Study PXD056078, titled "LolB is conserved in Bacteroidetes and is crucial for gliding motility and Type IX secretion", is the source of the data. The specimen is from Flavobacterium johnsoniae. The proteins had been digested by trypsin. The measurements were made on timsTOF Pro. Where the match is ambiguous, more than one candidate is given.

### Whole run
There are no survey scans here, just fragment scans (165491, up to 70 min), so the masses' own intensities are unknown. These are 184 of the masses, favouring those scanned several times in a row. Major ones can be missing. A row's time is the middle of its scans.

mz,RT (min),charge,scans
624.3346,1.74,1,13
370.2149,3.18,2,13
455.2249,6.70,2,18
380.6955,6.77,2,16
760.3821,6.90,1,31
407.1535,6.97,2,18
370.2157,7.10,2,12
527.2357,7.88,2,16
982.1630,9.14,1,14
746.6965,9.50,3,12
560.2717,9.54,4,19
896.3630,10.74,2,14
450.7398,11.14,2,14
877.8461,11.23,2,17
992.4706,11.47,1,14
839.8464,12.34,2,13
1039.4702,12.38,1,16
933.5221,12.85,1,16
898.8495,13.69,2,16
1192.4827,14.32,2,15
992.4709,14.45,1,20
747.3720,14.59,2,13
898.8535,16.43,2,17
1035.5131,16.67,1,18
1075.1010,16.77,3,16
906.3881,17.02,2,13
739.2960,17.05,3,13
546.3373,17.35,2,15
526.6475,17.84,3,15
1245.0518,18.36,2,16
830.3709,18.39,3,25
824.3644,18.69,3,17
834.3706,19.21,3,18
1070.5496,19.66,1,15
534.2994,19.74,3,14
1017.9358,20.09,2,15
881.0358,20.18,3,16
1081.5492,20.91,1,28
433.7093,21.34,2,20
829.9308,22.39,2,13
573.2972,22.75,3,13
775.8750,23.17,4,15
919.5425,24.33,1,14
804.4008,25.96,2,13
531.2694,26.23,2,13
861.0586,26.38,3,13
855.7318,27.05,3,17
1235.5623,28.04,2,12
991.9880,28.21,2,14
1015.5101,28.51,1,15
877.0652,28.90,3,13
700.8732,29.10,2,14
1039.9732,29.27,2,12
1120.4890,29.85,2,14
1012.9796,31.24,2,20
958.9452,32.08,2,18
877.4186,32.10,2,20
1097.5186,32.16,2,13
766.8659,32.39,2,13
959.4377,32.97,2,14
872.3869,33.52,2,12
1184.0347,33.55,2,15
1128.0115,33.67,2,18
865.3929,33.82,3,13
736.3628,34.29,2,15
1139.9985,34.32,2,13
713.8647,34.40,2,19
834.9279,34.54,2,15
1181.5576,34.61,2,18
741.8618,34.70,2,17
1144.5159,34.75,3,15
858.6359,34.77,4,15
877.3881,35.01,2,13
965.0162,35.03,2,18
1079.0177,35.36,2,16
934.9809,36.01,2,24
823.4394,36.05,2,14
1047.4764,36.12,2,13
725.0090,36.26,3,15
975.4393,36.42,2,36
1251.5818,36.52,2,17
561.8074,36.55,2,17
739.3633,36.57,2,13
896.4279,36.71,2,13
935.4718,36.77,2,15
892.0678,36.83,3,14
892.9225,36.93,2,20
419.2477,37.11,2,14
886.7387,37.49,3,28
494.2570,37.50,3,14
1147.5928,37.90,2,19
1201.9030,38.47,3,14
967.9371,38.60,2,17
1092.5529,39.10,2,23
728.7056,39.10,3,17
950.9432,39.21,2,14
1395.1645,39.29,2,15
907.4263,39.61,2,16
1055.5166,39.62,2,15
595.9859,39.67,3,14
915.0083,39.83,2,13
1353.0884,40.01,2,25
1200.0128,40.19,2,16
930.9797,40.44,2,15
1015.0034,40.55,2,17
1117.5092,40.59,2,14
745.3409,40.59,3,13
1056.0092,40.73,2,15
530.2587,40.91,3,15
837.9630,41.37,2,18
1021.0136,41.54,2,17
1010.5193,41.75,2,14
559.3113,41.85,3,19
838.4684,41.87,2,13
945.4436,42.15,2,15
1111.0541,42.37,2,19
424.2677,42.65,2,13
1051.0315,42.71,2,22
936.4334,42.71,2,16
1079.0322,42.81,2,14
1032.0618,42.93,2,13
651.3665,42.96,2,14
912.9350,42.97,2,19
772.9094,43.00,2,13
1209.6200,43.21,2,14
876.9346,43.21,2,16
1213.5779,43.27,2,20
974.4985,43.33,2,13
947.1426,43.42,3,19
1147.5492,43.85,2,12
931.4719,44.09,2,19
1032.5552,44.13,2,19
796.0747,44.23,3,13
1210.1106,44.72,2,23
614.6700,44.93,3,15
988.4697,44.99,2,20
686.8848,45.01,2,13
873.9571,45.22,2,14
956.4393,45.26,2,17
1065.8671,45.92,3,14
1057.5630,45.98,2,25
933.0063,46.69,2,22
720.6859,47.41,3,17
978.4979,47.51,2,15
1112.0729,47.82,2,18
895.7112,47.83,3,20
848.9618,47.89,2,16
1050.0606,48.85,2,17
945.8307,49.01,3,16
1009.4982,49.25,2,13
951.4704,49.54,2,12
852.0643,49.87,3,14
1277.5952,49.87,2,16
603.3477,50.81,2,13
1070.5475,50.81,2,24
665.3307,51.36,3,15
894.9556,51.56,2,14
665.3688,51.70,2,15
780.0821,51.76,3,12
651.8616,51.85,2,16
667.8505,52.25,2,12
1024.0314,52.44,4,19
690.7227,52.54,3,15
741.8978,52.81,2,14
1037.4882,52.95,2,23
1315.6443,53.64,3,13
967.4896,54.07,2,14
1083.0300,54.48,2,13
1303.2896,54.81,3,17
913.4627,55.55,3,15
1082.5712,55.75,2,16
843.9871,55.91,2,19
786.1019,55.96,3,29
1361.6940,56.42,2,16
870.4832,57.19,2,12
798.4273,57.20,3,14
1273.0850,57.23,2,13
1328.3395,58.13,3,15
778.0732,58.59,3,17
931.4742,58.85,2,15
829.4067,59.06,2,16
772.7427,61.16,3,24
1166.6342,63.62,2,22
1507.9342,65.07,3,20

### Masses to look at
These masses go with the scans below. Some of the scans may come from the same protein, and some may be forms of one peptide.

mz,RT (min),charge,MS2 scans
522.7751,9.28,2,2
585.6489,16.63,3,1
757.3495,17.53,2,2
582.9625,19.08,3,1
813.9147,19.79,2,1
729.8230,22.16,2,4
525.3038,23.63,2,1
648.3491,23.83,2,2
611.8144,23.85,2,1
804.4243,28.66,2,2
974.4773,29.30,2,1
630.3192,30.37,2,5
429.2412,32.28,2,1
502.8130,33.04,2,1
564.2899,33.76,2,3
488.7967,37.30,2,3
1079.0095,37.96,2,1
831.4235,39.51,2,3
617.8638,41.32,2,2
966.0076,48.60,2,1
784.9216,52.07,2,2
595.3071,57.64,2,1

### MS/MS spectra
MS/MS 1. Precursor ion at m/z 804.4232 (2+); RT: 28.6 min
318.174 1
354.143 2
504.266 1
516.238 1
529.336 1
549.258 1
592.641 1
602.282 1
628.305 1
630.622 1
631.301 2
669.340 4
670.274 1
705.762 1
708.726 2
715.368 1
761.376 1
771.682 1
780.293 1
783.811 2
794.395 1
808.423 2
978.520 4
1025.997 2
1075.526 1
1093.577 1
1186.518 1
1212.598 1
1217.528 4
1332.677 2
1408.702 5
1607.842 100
Possible sequences:
  KAAPFDGLSTSGSITR [high, 90%]
Source protein: Uncharacterized protein (Fjoh_0539, A5FMK1)
Peak labels:
* 669.340 = y13(2+)
* 808.423 = y8
* 978.520 = y10
* 1075.526 = b11
* 1332.677 = b14
* 1408.702 = y14
* 1607.842 = prec

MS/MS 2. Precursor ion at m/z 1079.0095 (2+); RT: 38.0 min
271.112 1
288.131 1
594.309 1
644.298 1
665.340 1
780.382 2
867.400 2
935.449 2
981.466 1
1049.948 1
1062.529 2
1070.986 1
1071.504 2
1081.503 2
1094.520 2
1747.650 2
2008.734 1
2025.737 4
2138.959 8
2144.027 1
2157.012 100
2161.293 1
Possible sequences:
  WTIENQGSFLNSDATASTSK [high, 90%]
Source protein: Uncharacterized protein (Fjoh_0539, A5FMK1)
Peak labels:
* 288.131 = b2
* 594.309 = y6
* 644.298 = b5
* 665.340 = y7
* 780.382 = y8
* 867.400 = y9
* 935.449 = y18(2+)
* 981.466 = y10
* 1094.520 = y11

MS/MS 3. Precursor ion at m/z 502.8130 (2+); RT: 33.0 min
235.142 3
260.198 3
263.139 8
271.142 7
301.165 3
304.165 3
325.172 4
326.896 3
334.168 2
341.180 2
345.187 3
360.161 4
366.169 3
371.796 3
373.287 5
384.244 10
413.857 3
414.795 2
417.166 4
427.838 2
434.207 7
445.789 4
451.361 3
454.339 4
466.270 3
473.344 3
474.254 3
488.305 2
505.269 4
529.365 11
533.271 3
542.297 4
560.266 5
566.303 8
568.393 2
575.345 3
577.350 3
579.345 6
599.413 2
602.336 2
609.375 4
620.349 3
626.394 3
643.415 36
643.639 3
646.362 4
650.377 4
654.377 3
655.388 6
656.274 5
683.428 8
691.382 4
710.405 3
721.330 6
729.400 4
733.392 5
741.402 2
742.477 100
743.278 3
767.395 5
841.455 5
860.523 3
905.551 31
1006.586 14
Possible sequences:
  VYVNGVLLK [very high, 99%]
Source protein: Uncharacterized protein (Fjoh_0539, A5FMK1)
Peak labels:
* 235.142 = a2
* 260.198 = y2
* 263.139 = b2
* 271.142 = internal VNG
* 373.287 = y3
* 434.207 = internal YVNG
* 454.339 = y4-H2O
* 529.365 = y5
* 533.271 = b5
* 626.394 = y6-NH3
* 643.415 = y6
* 742.477 = y7
* 905.551 = y8

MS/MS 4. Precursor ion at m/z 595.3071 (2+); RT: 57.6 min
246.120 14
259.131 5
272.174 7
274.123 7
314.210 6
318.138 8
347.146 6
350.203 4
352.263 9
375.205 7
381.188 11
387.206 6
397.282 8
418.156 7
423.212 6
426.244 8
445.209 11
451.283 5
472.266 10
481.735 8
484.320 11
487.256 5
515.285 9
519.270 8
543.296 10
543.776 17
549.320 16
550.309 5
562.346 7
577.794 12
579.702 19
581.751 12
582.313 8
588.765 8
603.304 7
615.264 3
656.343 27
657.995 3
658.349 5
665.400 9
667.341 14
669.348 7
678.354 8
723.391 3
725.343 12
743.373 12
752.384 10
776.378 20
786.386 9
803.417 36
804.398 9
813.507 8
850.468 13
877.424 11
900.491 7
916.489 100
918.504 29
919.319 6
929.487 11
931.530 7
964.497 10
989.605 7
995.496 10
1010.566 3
Possible sequences:
  SWLFNFFTK [high, 90%]
Source protein: Uncharacterized protein (Fjoh_0539, A5FMK1)
Peak labels:
* 246.120 = a2
* 274.123 = b2
* 375.205 = internal LFN
* 387.206 = b3
* 656.343 = y5
* 786.386 = y6-NH3
* 803.417 = y6
* 916.489 = y7

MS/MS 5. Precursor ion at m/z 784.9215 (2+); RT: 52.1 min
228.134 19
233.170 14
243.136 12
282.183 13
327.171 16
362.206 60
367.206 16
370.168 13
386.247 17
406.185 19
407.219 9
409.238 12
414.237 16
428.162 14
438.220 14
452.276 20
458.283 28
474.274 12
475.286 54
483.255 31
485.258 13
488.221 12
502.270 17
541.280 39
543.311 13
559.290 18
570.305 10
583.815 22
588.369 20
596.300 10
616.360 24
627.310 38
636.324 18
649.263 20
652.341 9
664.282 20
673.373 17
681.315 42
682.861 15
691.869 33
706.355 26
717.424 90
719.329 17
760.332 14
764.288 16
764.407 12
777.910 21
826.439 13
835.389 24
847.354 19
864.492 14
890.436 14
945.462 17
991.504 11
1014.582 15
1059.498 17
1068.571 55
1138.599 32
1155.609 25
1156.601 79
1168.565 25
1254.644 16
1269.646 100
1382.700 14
Possible sequences:
  VSINSGFFEILNTK [very high, 99%]
Source protein: Uncharacterized protein (Fjoh_0539, A5FMK1)
Peak labels:
* 282.183 = b3-H2O
* 362.206 = y3
* 414.237 = b4
* 475.286 = y4
* 483.255 = b5-H2O
* 588.369 = y5
* 682.861 = y12-H2O(2+)
* 691.869 = y12(2+)
* 717.424 = y6
* 835.389 = b8-NH3
* 864.492 = y7
* 1068.571 = y9
* 1138.599 = y10-NH3
* 1155.609 = y10
* 1269.646 = y11

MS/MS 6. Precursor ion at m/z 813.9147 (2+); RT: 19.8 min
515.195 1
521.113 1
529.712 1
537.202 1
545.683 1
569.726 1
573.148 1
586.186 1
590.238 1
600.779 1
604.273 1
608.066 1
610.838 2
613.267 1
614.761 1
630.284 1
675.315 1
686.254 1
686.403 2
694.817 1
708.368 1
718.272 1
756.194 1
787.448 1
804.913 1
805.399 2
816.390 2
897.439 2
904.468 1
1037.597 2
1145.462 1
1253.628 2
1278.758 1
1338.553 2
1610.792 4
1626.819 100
Possible sequences:
  SETGNTIHTGNVQLR [low, 60%]
  something else [low, 40%]
Source protein: Uncharacterized protein (Fjoh_0539, A5FMK1), if the peptide is right
Peak labels:
* 590.238 = b6
* 686.403 = y6
* 787.448 = y7
* 804.913 = prec-H2O(2+)
* 805.399 = prec-NH3(2+)
* 1037.597 = y9
* 1626.819 = prec

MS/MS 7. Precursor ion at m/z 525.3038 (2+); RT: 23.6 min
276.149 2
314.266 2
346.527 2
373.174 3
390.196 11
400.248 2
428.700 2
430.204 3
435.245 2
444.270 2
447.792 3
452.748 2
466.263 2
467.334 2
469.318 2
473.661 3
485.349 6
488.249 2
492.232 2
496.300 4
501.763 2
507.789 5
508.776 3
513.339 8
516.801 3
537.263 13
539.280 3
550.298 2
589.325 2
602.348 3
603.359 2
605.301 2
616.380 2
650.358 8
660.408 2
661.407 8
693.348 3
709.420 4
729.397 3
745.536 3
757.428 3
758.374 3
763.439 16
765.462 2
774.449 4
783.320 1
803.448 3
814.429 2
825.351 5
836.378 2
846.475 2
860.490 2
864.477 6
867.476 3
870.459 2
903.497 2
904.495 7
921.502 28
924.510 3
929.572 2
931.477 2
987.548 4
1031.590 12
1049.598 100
Possible sequences:
  KGTLLFNEK [very high, 99%]
Source protein: Uncharacterized protein (Fjoh_0539, A5FMK1)
Peak labels:
* 373.174 = y3-NH3
* 390.196 = y3
* 400.248 = b4
* 452.748 = y8-NH3(2+)
* 513.339 = b5
* 537.263 = y4
* 650.358 = y5
* 660.408 = b6
* 757.428 = b7-NH3
* 763.439 = y6
* 774.449 = b7
* 846.475 = y7-H2O
* 864.477 = y7
* 903.497 = b8
* 904.495 = y8-NH3
* 921.502 = y8
* 1049.598 = prec

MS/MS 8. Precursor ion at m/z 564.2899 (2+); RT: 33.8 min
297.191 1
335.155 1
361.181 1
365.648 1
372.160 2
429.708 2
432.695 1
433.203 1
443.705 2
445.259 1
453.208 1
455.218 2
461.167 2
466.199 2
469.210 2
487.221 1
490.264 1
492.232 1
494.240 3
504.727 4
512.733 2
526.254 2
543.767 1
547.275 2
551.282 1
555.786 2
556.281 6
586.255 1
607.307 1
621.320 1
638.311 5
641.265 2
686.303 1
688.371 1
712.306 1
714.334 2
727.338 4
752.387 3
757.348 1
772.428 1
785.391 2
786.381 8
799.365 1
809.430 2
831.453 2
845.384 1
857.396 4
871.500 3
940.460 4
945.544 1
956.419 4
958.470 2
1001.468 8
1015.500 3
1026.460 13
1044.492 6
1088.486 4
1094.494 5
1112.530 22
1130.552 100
Possible sequences:
  LGTAFSFAGEK [high, 90%]
Source protein: Uncharacterized protein (Fjoh_0539, A5FMK1)
Peak labels:
* 490.264 = b5
* 551.282 = y5
* 555.786 = prec-NH3(2+)
* 638.311 = y6
* 785.391 = y7

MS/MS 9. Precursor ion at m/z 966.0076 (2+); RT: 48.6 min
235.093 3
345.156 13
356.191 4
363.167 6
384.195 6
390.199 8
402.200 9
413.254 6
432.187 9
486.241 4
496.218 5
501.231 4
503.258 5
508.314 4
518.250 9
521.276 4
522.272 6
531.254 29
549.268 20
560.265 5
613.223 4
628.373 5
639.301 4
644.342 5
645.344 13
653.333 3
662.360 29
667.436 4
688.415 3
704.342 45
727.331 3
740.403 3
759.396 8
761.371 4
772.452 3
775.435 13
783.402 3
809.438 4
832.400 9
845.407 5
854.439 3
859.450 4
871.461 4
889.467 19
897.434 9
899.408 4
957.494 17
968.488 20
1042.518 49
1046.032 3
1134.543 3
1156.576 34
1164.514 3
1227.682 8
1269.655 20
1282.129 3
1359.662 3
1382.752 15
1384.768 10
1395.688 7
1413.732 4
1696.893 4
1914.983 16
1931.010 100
Possible sequences:
  FSQSVILNPLQWQNEK [very high, 99%]
Source protein: Uncharacterized protein (Fjoh_0539, A5FMK1)
Peak labels:
* 345.156 = b3-H2O
* 363.167 = b3
* 390.199 = y3
* 402.200 = internal SQSV
* 432.187 = b4-H2O
* 501.231 = y4-NH3
* 518.250 = y4
* 521.276 = a5
* 531.254 = b5-H2O
* 549.268 = b5
* 644.342 = b6-H2O
* 662.360 = b6
* 704.342 = y5
* 775.435 = b7
* 832.400 = y6
* 871.461 = b8-H2O
* 889.467 = b8
* 957.494 = prec-NH3(2+)
* 1042.518 = y8
* 1156.576 = y9
* 1227.682 = b11
* 1269.655 = y10
* 1382.752 = y11
* 1413.732 = b12
* 1696.893 = y14
* 1931.010 = prec

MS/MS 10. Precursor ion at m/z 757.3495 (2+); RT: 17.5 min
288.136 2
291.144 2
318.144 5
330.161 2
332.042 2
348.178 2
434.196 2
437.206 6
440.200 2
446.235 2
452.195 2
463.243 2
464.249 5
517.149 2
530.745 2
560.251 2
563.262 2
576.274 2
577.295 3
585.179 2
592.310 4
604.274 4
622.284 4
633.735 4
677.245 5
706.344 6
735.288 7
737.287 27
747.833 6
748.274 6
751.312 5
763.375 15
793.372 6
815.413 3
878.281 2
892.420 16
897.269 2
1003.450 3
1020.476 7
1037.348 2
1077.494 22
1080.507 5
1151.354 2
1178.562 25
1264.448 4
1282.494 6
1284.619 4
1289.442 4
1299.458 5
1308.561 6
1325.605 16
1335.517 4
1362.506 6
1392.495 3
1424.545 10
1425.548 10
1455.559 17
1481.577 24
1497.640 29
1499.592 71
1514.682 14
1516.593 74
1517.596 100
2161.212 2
Possible sequences:
  STFTGQEGNQGPYK [very high, 99%]
Source protein: Uncharacterized protein (Fjoh_0539, A5FMK1)
Peak labels:
* 318.144 = b3-H2O
* 437.206 = b4
* 464.249 = y4
* 530.745 = y10-NH3(2+)
* 592.310 = y5
* 604.274 = b6-H2O
* 622.284 = b6
* 706.344 = y6
* 751.312 = b7
* 763.375 = y7
* 892.420 = y8
* 1003.450 = y9-NH3
* 1020.476 = y9
* 1077.494 = y10
* 1178.562 = y11
* 1308.561 = y12-NH3
* 1325.605 = y12

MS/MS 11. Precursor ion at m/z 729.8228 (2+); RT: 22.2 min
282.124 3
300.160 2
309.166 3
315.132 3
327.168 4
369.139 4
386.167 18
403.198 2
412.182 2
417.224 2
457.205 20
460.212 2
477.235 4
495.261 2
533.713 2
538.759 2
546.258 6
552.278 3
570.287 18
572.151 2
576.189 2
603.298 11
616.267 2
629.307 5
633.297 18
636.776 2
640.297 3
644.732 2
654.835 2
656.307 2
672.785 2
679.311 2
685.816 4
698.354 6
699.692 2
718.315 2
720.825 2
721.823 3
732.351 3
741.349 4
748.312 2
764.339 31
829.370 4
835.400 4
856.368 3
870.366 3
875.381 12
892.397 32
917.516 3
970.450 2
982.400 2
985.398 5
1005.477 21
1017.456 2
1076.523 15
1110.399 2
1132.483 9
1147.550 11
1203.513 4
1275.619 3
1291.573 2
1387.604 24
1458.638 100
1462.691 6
Possible sequences:
  APSAFEDTYSENK [high, 90%]
Source protein: Uncharacterized protein (Fjoh_0539, A5FMK1)
Peak labels:
* 327.168 = b4
* 460.212 = y4-NH3
* 477.235 = y4
* 636.776 = y11-H2O(2+)
* 640.297 = y5
* 718.315 = b7
* 720.825 = prec-H2O(2+)
* 741.349 = y6
* 856.368 = y7
* 982.400 = b9
* 985.398 = y8
* 1132.483 = y9
* 1203.513 = y10
* 1387.604 = y12
* 1458.638 = prec

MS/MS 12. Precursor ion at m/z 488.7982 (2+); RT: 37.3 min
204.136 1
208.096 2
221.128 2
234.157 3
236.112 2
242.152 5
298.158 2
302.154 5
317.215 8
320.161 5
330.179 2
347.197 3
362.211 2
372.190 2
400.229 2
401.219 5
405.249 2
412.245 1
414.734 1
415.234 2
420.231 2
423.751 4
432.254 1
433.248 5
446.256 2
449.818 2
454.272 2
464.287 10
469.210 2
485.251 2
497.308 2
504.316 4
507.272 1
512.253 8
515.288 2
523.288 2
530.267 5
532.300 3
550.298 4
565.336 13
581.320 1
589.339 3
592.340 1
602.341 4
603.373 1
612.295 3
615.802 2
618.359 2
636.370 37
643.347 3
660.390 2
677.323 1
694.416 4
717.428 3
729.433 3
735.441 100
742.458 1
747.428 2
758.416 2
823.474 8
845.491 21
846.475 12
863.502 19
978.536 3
Possible sequences:
  IQVATFLGK [very high, 99%]
Source protein: Uncharacterized protein (Fjoh_0539, A5FMK1)
Peak labels:
* 204.136 = y2
* 242.152 = b2
* 317.215 = y3
* 320.161 = internal ATF
* 362.211 = internal TFL
* 432.254 = y8(2+)
* 433.248 = internal ATFL
* 464.287 = y4
* 565.336 = y5
* 618.359 = y6-H2O
* 636.370 = y6
* 643.347 = b6-NH3
* 717.428 = y7-H2O
* 735.441 = y7
* 845.491 = y8-H2O
* 846.475 = y8-NH3
* 863.502 = y8

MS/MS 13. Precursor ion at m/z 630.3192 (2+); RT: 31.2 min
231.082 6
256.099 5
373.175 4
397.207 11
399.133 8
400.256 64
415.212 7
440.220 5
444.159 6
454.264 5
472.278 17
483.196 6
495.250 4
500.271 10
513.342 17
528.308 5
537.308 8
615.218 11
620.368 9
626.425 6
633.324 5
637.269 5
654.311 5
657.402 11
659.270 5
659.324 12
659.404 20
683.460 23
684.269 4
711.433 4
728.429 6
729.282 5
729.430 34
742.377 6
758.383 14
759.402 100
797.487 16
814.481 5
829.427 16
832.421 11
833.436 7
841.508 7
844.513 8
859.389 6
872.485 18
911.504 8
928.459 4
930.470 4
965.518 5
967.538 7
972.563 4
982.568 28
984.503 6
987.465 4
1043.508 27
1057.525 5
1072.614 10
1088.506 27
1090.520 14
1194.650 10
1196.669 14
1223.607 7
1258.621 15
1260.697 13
Possible sequences:
  TTDLAVYASYR [high, 90%]
Source protein: Uncharacterized protein (Fjoh_0539, A5FMK1)
Peak labels:
* 415.212 = y7(2+)
* 659.324 = y5
* 758.383 = y6
* 829.427 = y7
* 1057.525 = y9
Another precursor seems to contribute: EM(+15.99)ANNGLIPGVK [z=2] - y4 400.256, y5 513.342, y6 626.425, y8 797.487, y10 982.568

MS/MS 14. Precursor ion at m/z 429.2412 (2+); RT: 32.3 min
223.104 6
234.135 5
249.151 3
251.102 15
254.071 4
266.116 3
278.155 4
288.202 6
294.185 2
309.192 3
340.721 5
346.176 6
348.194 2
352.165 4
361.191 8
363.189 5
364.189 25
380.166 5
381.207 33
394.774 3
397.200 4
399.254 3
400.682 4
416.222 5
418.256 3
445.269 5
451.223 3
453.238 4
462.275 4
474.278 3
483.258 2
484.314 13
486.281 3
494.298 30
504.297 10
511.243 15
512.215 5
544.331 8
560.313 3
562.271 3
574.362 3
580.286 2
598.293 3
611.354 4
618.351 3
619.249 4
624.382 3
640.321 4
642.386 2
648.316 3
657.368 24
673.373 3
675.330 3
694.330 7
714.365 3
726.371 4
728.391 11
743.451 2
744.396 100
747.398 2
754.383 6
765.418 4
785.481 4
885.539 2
Possible sequences:
  ISYLFSK [high, 90%]
Source protein: Uncharacterized protein (Fjoh_0539, A5FMK1)
Peak labels:
* 251.102 = internal SY
* 346.176 = b3-H2O
* 348.194 = internal LFS
* 364.189 = b3
* 381.207 = y3
* 494.298 = y4
* 657.368 = y5
* 726.371 = y6-H2O
* 744.396 = y6

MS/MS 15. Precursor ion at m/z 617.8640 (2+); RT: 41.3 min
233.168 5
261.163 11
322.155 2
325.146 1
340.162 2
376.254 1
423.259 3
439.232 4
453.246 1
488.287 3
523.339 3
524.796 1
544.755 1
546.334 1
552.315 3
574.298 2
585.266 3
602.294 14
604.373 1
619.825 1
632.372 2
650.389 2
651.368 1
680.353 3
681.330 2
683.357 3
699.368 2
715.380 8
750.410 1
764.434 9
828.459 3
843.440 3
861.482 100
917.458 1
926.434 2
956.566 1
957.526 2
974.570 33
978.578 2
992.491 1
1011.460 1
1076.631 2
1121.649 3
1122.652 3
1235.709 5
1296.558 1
Possible sequences:
  IFLPNQVYIK [very high, 99%]
Source protein: Uncharacterized protein (Fjoh_0539, A5FMK1)
Peak labels:
* 233.168 = a2
* 261.163 = b2
* 340.162 = internal PNQ
* 423.259 = y3
* 439.232 = internal PNQV
* 453.246 = internal LPNQ
* 602.294 = internal PNQVY
* 650.389 = y5
* 715.380 = internal PNQVYI
* 764.434 = y6
* 861.482 = y7
* 957.526 = b8-H2O
* 974.570 = y8
* 1121.649 = y9
* 1122.652 = y9 isotope

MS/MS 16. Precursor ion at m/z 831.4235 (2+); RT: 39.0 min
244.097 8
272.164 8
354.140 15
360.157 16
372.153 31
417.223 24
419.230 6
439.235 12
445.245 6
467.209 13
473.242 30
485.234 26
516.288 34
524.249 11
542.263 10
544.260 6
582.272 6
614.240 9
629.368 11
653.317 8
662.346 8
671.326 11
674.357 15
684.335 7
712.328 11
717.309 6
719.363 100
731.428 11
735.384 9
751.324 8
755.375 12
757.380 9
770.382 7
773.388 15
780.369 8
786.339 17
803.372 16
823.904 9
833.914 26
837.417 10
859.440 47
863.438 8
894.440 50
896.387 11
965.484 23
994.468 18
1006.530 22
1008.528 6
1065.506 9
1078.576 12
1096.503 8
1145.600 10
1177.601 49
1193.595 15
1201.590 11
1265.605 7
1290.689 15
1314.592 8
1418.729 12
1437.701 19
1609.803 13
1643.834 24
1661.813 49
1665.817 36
Possible sequences:
  ENQIGNFETLVQNR [very high, 99%]
Source protein: Uncharacterized protein (Fjoh_0539, A5FMK1)
Peak labels:
* 244.097 = b2
* 354.140 = b3-H2O
* 372.153 = b3
* 417.223 = y3
* 485.234 = b4
* 516.288 = y4
* 524.249 = b5-H2O
* 542.263 = b5
* 629.368 = y5
* 786.339 = b7-NH3
* 803.372 = b7
* 1006.530 = y8
* 1177.601 = y10
* 1290.689 = y11
* 1418.729 = y12

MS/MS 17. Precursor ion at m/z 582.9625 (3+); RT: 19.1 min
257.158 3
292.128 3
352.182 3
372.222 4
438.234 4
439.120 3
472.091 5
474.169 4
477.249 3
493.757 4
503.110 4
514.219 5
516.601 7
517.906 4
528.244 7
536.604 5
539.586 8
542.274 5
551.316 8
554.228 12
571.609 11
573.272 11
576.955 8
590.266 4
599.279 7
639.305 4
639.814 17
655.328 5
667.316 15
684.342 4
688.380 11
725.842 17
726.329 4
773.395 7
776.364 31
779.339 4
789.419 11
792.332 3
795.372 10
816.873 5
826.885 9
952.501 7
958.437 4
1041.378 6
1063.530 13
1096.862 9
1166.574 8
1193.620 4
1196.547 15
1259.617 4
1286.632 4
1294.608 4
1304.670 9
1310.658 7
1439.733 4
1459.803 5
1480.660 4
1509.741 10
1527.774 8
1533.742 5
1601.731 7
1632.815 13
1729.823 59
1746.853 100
Possible sequences:
  NSSHQLQYTHLYQK [very high, 99%]
Source protein: Uncharacterized protein (Fjoh_0539, A5FMK1)
Peak labels:
* 438.234 = y3
* 542.274 = internal HLYQ
* 551.316 = y4
* 554.228 = b5
* 576.955 = prec-H2O(3+)
* 590.266 = b10-NH3(2+)
* 655.328 = b11(2+)
* 667.316 = b6
* 688.380 = y5
* 773.395 = y12(2+)
* 789.419 = y6
* 795.372 = b7
* 952.501 = y7
* 958.437 = b8
* 1063.530 = y8-NH3
* 1193.620 = y9
* 1196.547 = b10
* 1304.670 = y10-NH3
* 1527.774 = y12-H2O
* 1632.815 = y13
* 1746.853 = prec

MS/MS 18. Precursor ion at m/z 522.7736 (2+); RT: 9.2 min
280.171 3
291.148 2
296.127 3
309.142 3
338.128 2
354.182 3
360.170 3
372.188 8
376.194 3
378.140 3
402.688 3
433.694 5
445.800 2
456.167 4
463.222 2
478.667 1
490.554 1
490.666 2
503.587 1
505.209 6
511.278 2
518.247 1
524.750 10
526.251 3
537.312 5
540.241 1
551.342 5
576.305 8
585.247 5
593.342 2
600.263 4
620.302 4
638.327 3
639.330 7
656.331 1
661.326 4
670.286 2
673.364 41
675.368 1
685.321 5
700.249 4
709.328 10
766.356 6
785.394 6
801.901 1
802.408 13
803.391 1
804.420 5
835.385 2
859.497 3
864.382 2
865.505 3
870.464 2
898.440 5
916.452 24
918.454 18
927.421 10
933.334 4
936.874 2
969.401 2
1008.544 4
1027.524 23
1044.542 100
Possible sequences:
  KNEPSLNSR [high, 85%]
  something else [very low, 15%]
Source protein: Uncharacterized protein (Fjoh_0539, A5FMK1)
Peak labels:
* 354.182 = b3-H2O
* 372.188 = b3
* 376.194 = y3
* 576.305 = y5
* 656.331 = y6-NH3
* 673.364 = y6
* 802.408 = y7
* 898.440 = y8-H2O
* 916.452 = y8
* 1044.542 = prec

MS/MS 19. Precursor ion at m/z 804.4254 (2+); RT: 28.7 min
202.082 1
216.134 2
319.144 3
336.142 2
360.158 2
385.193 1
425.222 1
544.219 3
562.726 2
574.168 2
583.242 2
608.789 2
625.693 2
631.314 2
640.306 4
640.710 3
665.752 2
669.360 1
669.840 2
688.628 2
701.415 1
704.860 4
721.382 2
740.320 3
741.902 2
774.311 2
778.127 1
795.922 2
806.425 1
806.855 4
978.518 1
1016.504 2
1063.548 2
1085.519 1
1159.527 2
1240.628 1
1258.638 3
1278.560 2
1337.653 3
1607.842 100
Possible sequences:
  KAAPFDGLSTSGSITR [high, 90%]
Source protein: Uncharacterized protein (Fjoh_0539, A5FMK1)
Peak labels:
* 704.860 = y14(2+)
* 721.382 = y7
* 795.922 = prec-NH3(2+)
* 978.518 = y10
* 1240.628 = y12
* 1337.653 = y13
* 1607.842 = prec

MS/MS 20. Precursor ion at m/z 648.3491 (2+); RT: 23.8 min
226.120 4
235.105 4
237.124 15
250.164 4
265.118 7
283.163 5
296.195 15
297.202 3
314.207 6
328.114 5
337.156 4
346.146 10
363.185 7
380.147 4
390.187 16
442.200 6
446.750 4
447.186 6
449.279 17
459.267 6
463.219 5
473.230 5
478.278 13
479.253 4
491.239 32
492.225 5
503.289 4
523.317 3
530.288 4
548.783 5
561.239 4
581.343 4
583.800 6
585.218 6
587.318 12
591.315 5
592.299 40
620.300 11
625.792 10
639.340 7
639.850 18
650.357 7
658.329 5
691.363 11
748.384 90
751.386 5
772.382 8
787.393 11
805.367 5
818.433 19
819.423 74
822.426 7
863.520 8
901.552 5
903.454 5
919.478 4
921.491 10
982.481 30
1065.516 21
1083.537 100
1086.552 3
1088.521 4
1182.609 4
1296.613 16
Possible sequences:
  LVTYAGVTTENK [very high, 99%]
Source protein: Uncharacterized protein (Fjoh_0539, A5FMK1)
Peak labels:
* 237.124 = internal TY-CO
* 265.118 = internal TY
* 296.195 = b3-H2O
* 314.207 = b3
* 459.267 = b4-H2O
* 473.230 = y4-H2O
* 491.239 = y4
* 530.288 = b5-H2O
* 587.318 = b6-H2O
* 592.299 = y5
* 639.340 = prec-H2O(2+)
* 691.363 = y6
* 748.384 = y7
* 819.423 = y8
* 982.481 = y9
* 1065.516 = y10-H2O
* 1083.537 = y10
* 1182.609 = y11

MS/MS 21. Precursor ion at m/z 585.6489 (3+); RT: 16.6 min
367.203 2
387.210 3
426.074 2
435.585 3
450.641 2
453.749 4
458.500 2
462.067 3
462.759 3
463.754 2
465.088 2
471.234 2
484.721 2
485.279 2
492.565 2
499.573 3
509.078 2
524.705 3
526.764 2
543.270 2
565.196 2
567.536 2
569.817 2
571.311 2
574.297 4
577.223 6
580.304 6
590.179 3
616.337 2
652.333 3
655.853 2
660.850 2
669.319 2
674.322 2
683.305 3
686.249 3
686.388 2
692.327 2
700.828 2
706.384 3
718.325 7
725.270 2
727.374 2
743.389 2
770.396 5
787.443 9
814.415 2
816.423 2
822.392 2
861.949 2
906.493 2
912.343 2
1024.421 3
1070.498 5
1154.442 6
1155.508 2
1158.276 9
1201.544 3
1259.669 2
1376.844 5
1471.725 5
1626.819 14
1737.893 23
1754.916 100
Possible sequences:
  KSETGNTIHTGNVQLR [high, 90%]
Source protein: Uncharacterized protein (Fjoh_0539, A5FMK1)
Peak labels:
* 453.749 = y8-H2O(2+)
* 462.759 = y8(2+)
* 526.764 = b10-NH3(2+)
* 569.817 = y10(2+)
* 686.388 = y6
* 718.325 = b7
* 770.396 = y14(2+)
* 787.443 = y7
* 906.493 = y8-H2O
* 1626.819 = y15
* 1754.916 = prec

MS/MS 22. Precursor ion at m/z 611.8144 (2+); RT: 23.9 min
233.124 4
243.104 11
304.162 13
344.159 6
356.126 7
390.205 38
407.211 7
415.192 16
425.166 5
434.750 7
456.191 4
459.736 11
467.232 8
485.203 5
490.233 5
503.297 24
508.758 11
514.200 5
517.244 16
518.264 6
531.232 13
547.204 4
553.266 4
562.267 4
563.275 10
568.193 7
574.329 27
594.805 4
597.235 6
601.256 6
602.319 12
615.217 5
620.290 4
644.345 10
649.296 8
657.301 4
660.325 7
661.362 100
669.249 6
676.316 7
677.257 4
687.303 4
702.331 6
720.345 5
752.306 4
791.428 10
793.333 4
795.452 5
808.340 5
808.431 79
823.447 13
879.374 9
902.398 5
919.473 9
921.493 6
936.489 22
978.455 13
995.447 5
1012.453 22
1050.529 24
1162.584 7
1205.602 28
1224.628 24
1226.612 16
Possible sequences:
  ATNQFSALSQR [very high, 99%]
Source protein: Uncharacterized protein (Fjoh_0539, A5FMK1)
Peak labels:
* 344.159 = internal TNQ
* 390.205 = y3
* 415.192 = b4
* 459.736 = y8-H2O(2+)
* 503.297 = y4
* 562.267 = b5
* 574.329 = y5
* 644.345 = y6-NH3
* 649.296 = b6
* 661.362 = y6
* 702.331 = b7-H2O
* 720.345 = b7
* 808.431 = y7
* 919.473 = y8-NH3
* 936.489 = y8
* 1050.529 = y9

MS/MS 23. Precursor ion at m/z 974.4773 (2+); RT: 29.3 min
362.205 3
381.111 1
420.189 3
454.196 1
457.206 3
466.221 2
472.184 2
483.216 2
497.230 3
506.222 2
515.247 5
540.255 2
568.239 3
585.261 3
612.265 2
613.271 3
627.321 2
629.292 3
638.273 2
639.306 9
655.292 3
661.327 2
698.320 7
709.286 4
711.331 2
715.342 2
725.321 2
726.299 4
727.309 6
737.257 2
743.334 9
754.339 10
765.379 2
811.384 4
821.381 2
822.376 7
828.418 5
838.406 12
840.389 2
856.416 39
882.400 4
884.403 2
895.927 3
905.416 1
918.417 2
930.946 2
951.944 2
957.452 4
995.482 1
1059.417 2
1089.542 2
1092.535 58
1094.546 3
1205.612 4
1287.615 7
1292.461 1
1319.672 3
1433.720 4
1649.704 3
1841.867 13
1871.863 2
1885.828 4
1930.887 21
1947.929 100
Possible sequences:
  ASLQDNNIPLQDGGYSQK [very high, 99%]
Source protein: Uncharacterized protein (Fjoh_0539, A5FMK1)
Peak labels:
* 362.205 = y3
* 457.206 = internal DNNI
* 497.230 = b5-H2O
* 515.247 = b5
* 612.265 = b6-NH3
* 629.292 = b6
* 639.306 = y6
* 715.342 = a7
* 725.321 = b7-H2O
* 726.299 = b7-NH3
* 743.334 = b7
* 754.339 = y7
* 828.418 = a8
* 838.406 = b8-H2O
* 856.416 = b8
* 882.400 = y8
* 995.482 = y9
* 1092.535 = y10
* 1205.612 = y11
* 1319.672 = y12
* 1433.720 = y13

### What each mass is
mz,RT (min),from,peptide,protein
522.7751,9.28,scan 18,KNEPSLNSR,Uncharacterized protein (A5FMK1)
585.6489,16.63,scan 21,KSETGNTIHTGNVQLR,Uncharacterized protein (A5FMK1)
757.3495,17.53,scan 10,STFTGQEGNQGPYK,Uncharacterized protein (A5FMK1)
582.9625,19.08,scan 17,NSSHQLQYTHLYQK,Uncharacterized protein (A5FMK1)
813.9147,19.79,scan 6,SETGNTIHTGNVQLR (uncertain),"Uncharacterized protein (A5FMK1), if the peptide is right"
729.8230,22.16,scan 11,APSAFEDTYSENK,Uncharacterized protein (A5FMK1)
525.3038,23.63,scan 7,KGTLLFNEK,Uncharacterized protein (A5FMK1)
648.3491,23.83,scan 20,LVTYAGVTTENK,Uncharacterized protein (A5FMK1)
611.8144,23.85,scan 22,ATNQFSALSQR,Uncharacterized protein (A5FMK1)
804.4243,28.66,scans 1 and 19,KAAPFDGLSTSGSITR,Uncharacterized protein (A5FMK1)
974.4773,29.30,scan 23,ASLQDNNIPLQDGGYSQK,Uncharacterized protein (A5FMK1)
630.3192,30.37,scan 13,TTDLAVYASYR,Uncharacterized protein (A5FMK1)
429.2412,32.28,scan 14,ISYLFSK,Uncharacterized protein (A5FMK1)
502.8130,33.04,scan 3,VYVNGVLLK,Uncharacterized protein (A5FMK1)
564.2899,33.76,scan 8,LGTAFSFAGEK,Uncharacterized protein (A5FMK1)
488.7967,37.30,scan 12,IQVATFLGK,Uncharacterized protein (A5FMK1)
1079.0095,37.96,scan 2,WTIENQGSFLNSDATASTSK,Uncharacterized protein (A5FMK1)
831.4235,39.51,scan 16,ENQIGNFETLVQNR,Uncharacterized protein (A5FMK1)
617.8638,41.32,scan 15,IFLPNQVYIK,Uncharacterized protein (A5FMK1)
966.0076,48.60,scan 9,FSQSVILNPLQWQNEK,Uncharacterized protein (A5FMK1)
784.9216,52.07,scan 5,VSINSGFFEILNTK,Uncharacterized protein (A5FMK1)
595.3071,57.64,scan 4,SWLFNFFTK,Uncharacterized protein (A5FMK1)

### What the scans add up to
- Scans 1, 2, 3, 4, 5, 7, 8, 9, 10, 11, 12, 13, 14, 15, 16, 17, 18, 19, 20, 21, 22 and 23: 21 peptides of Uncharacterized protein (Fjoh_0539, A5FMK1). These scans cover residues 43-56, 71-79, 130-145, 177-194, 265-278, 297-305, 349-360, 403-415, 492-500, 641-660, 692-702, 757-767, 777-785, 857-866, 872-887, 971-993, 1020-1026, 1040-1064 and 1125-1140 of its 1143 residues. Scan 6 may belong here too.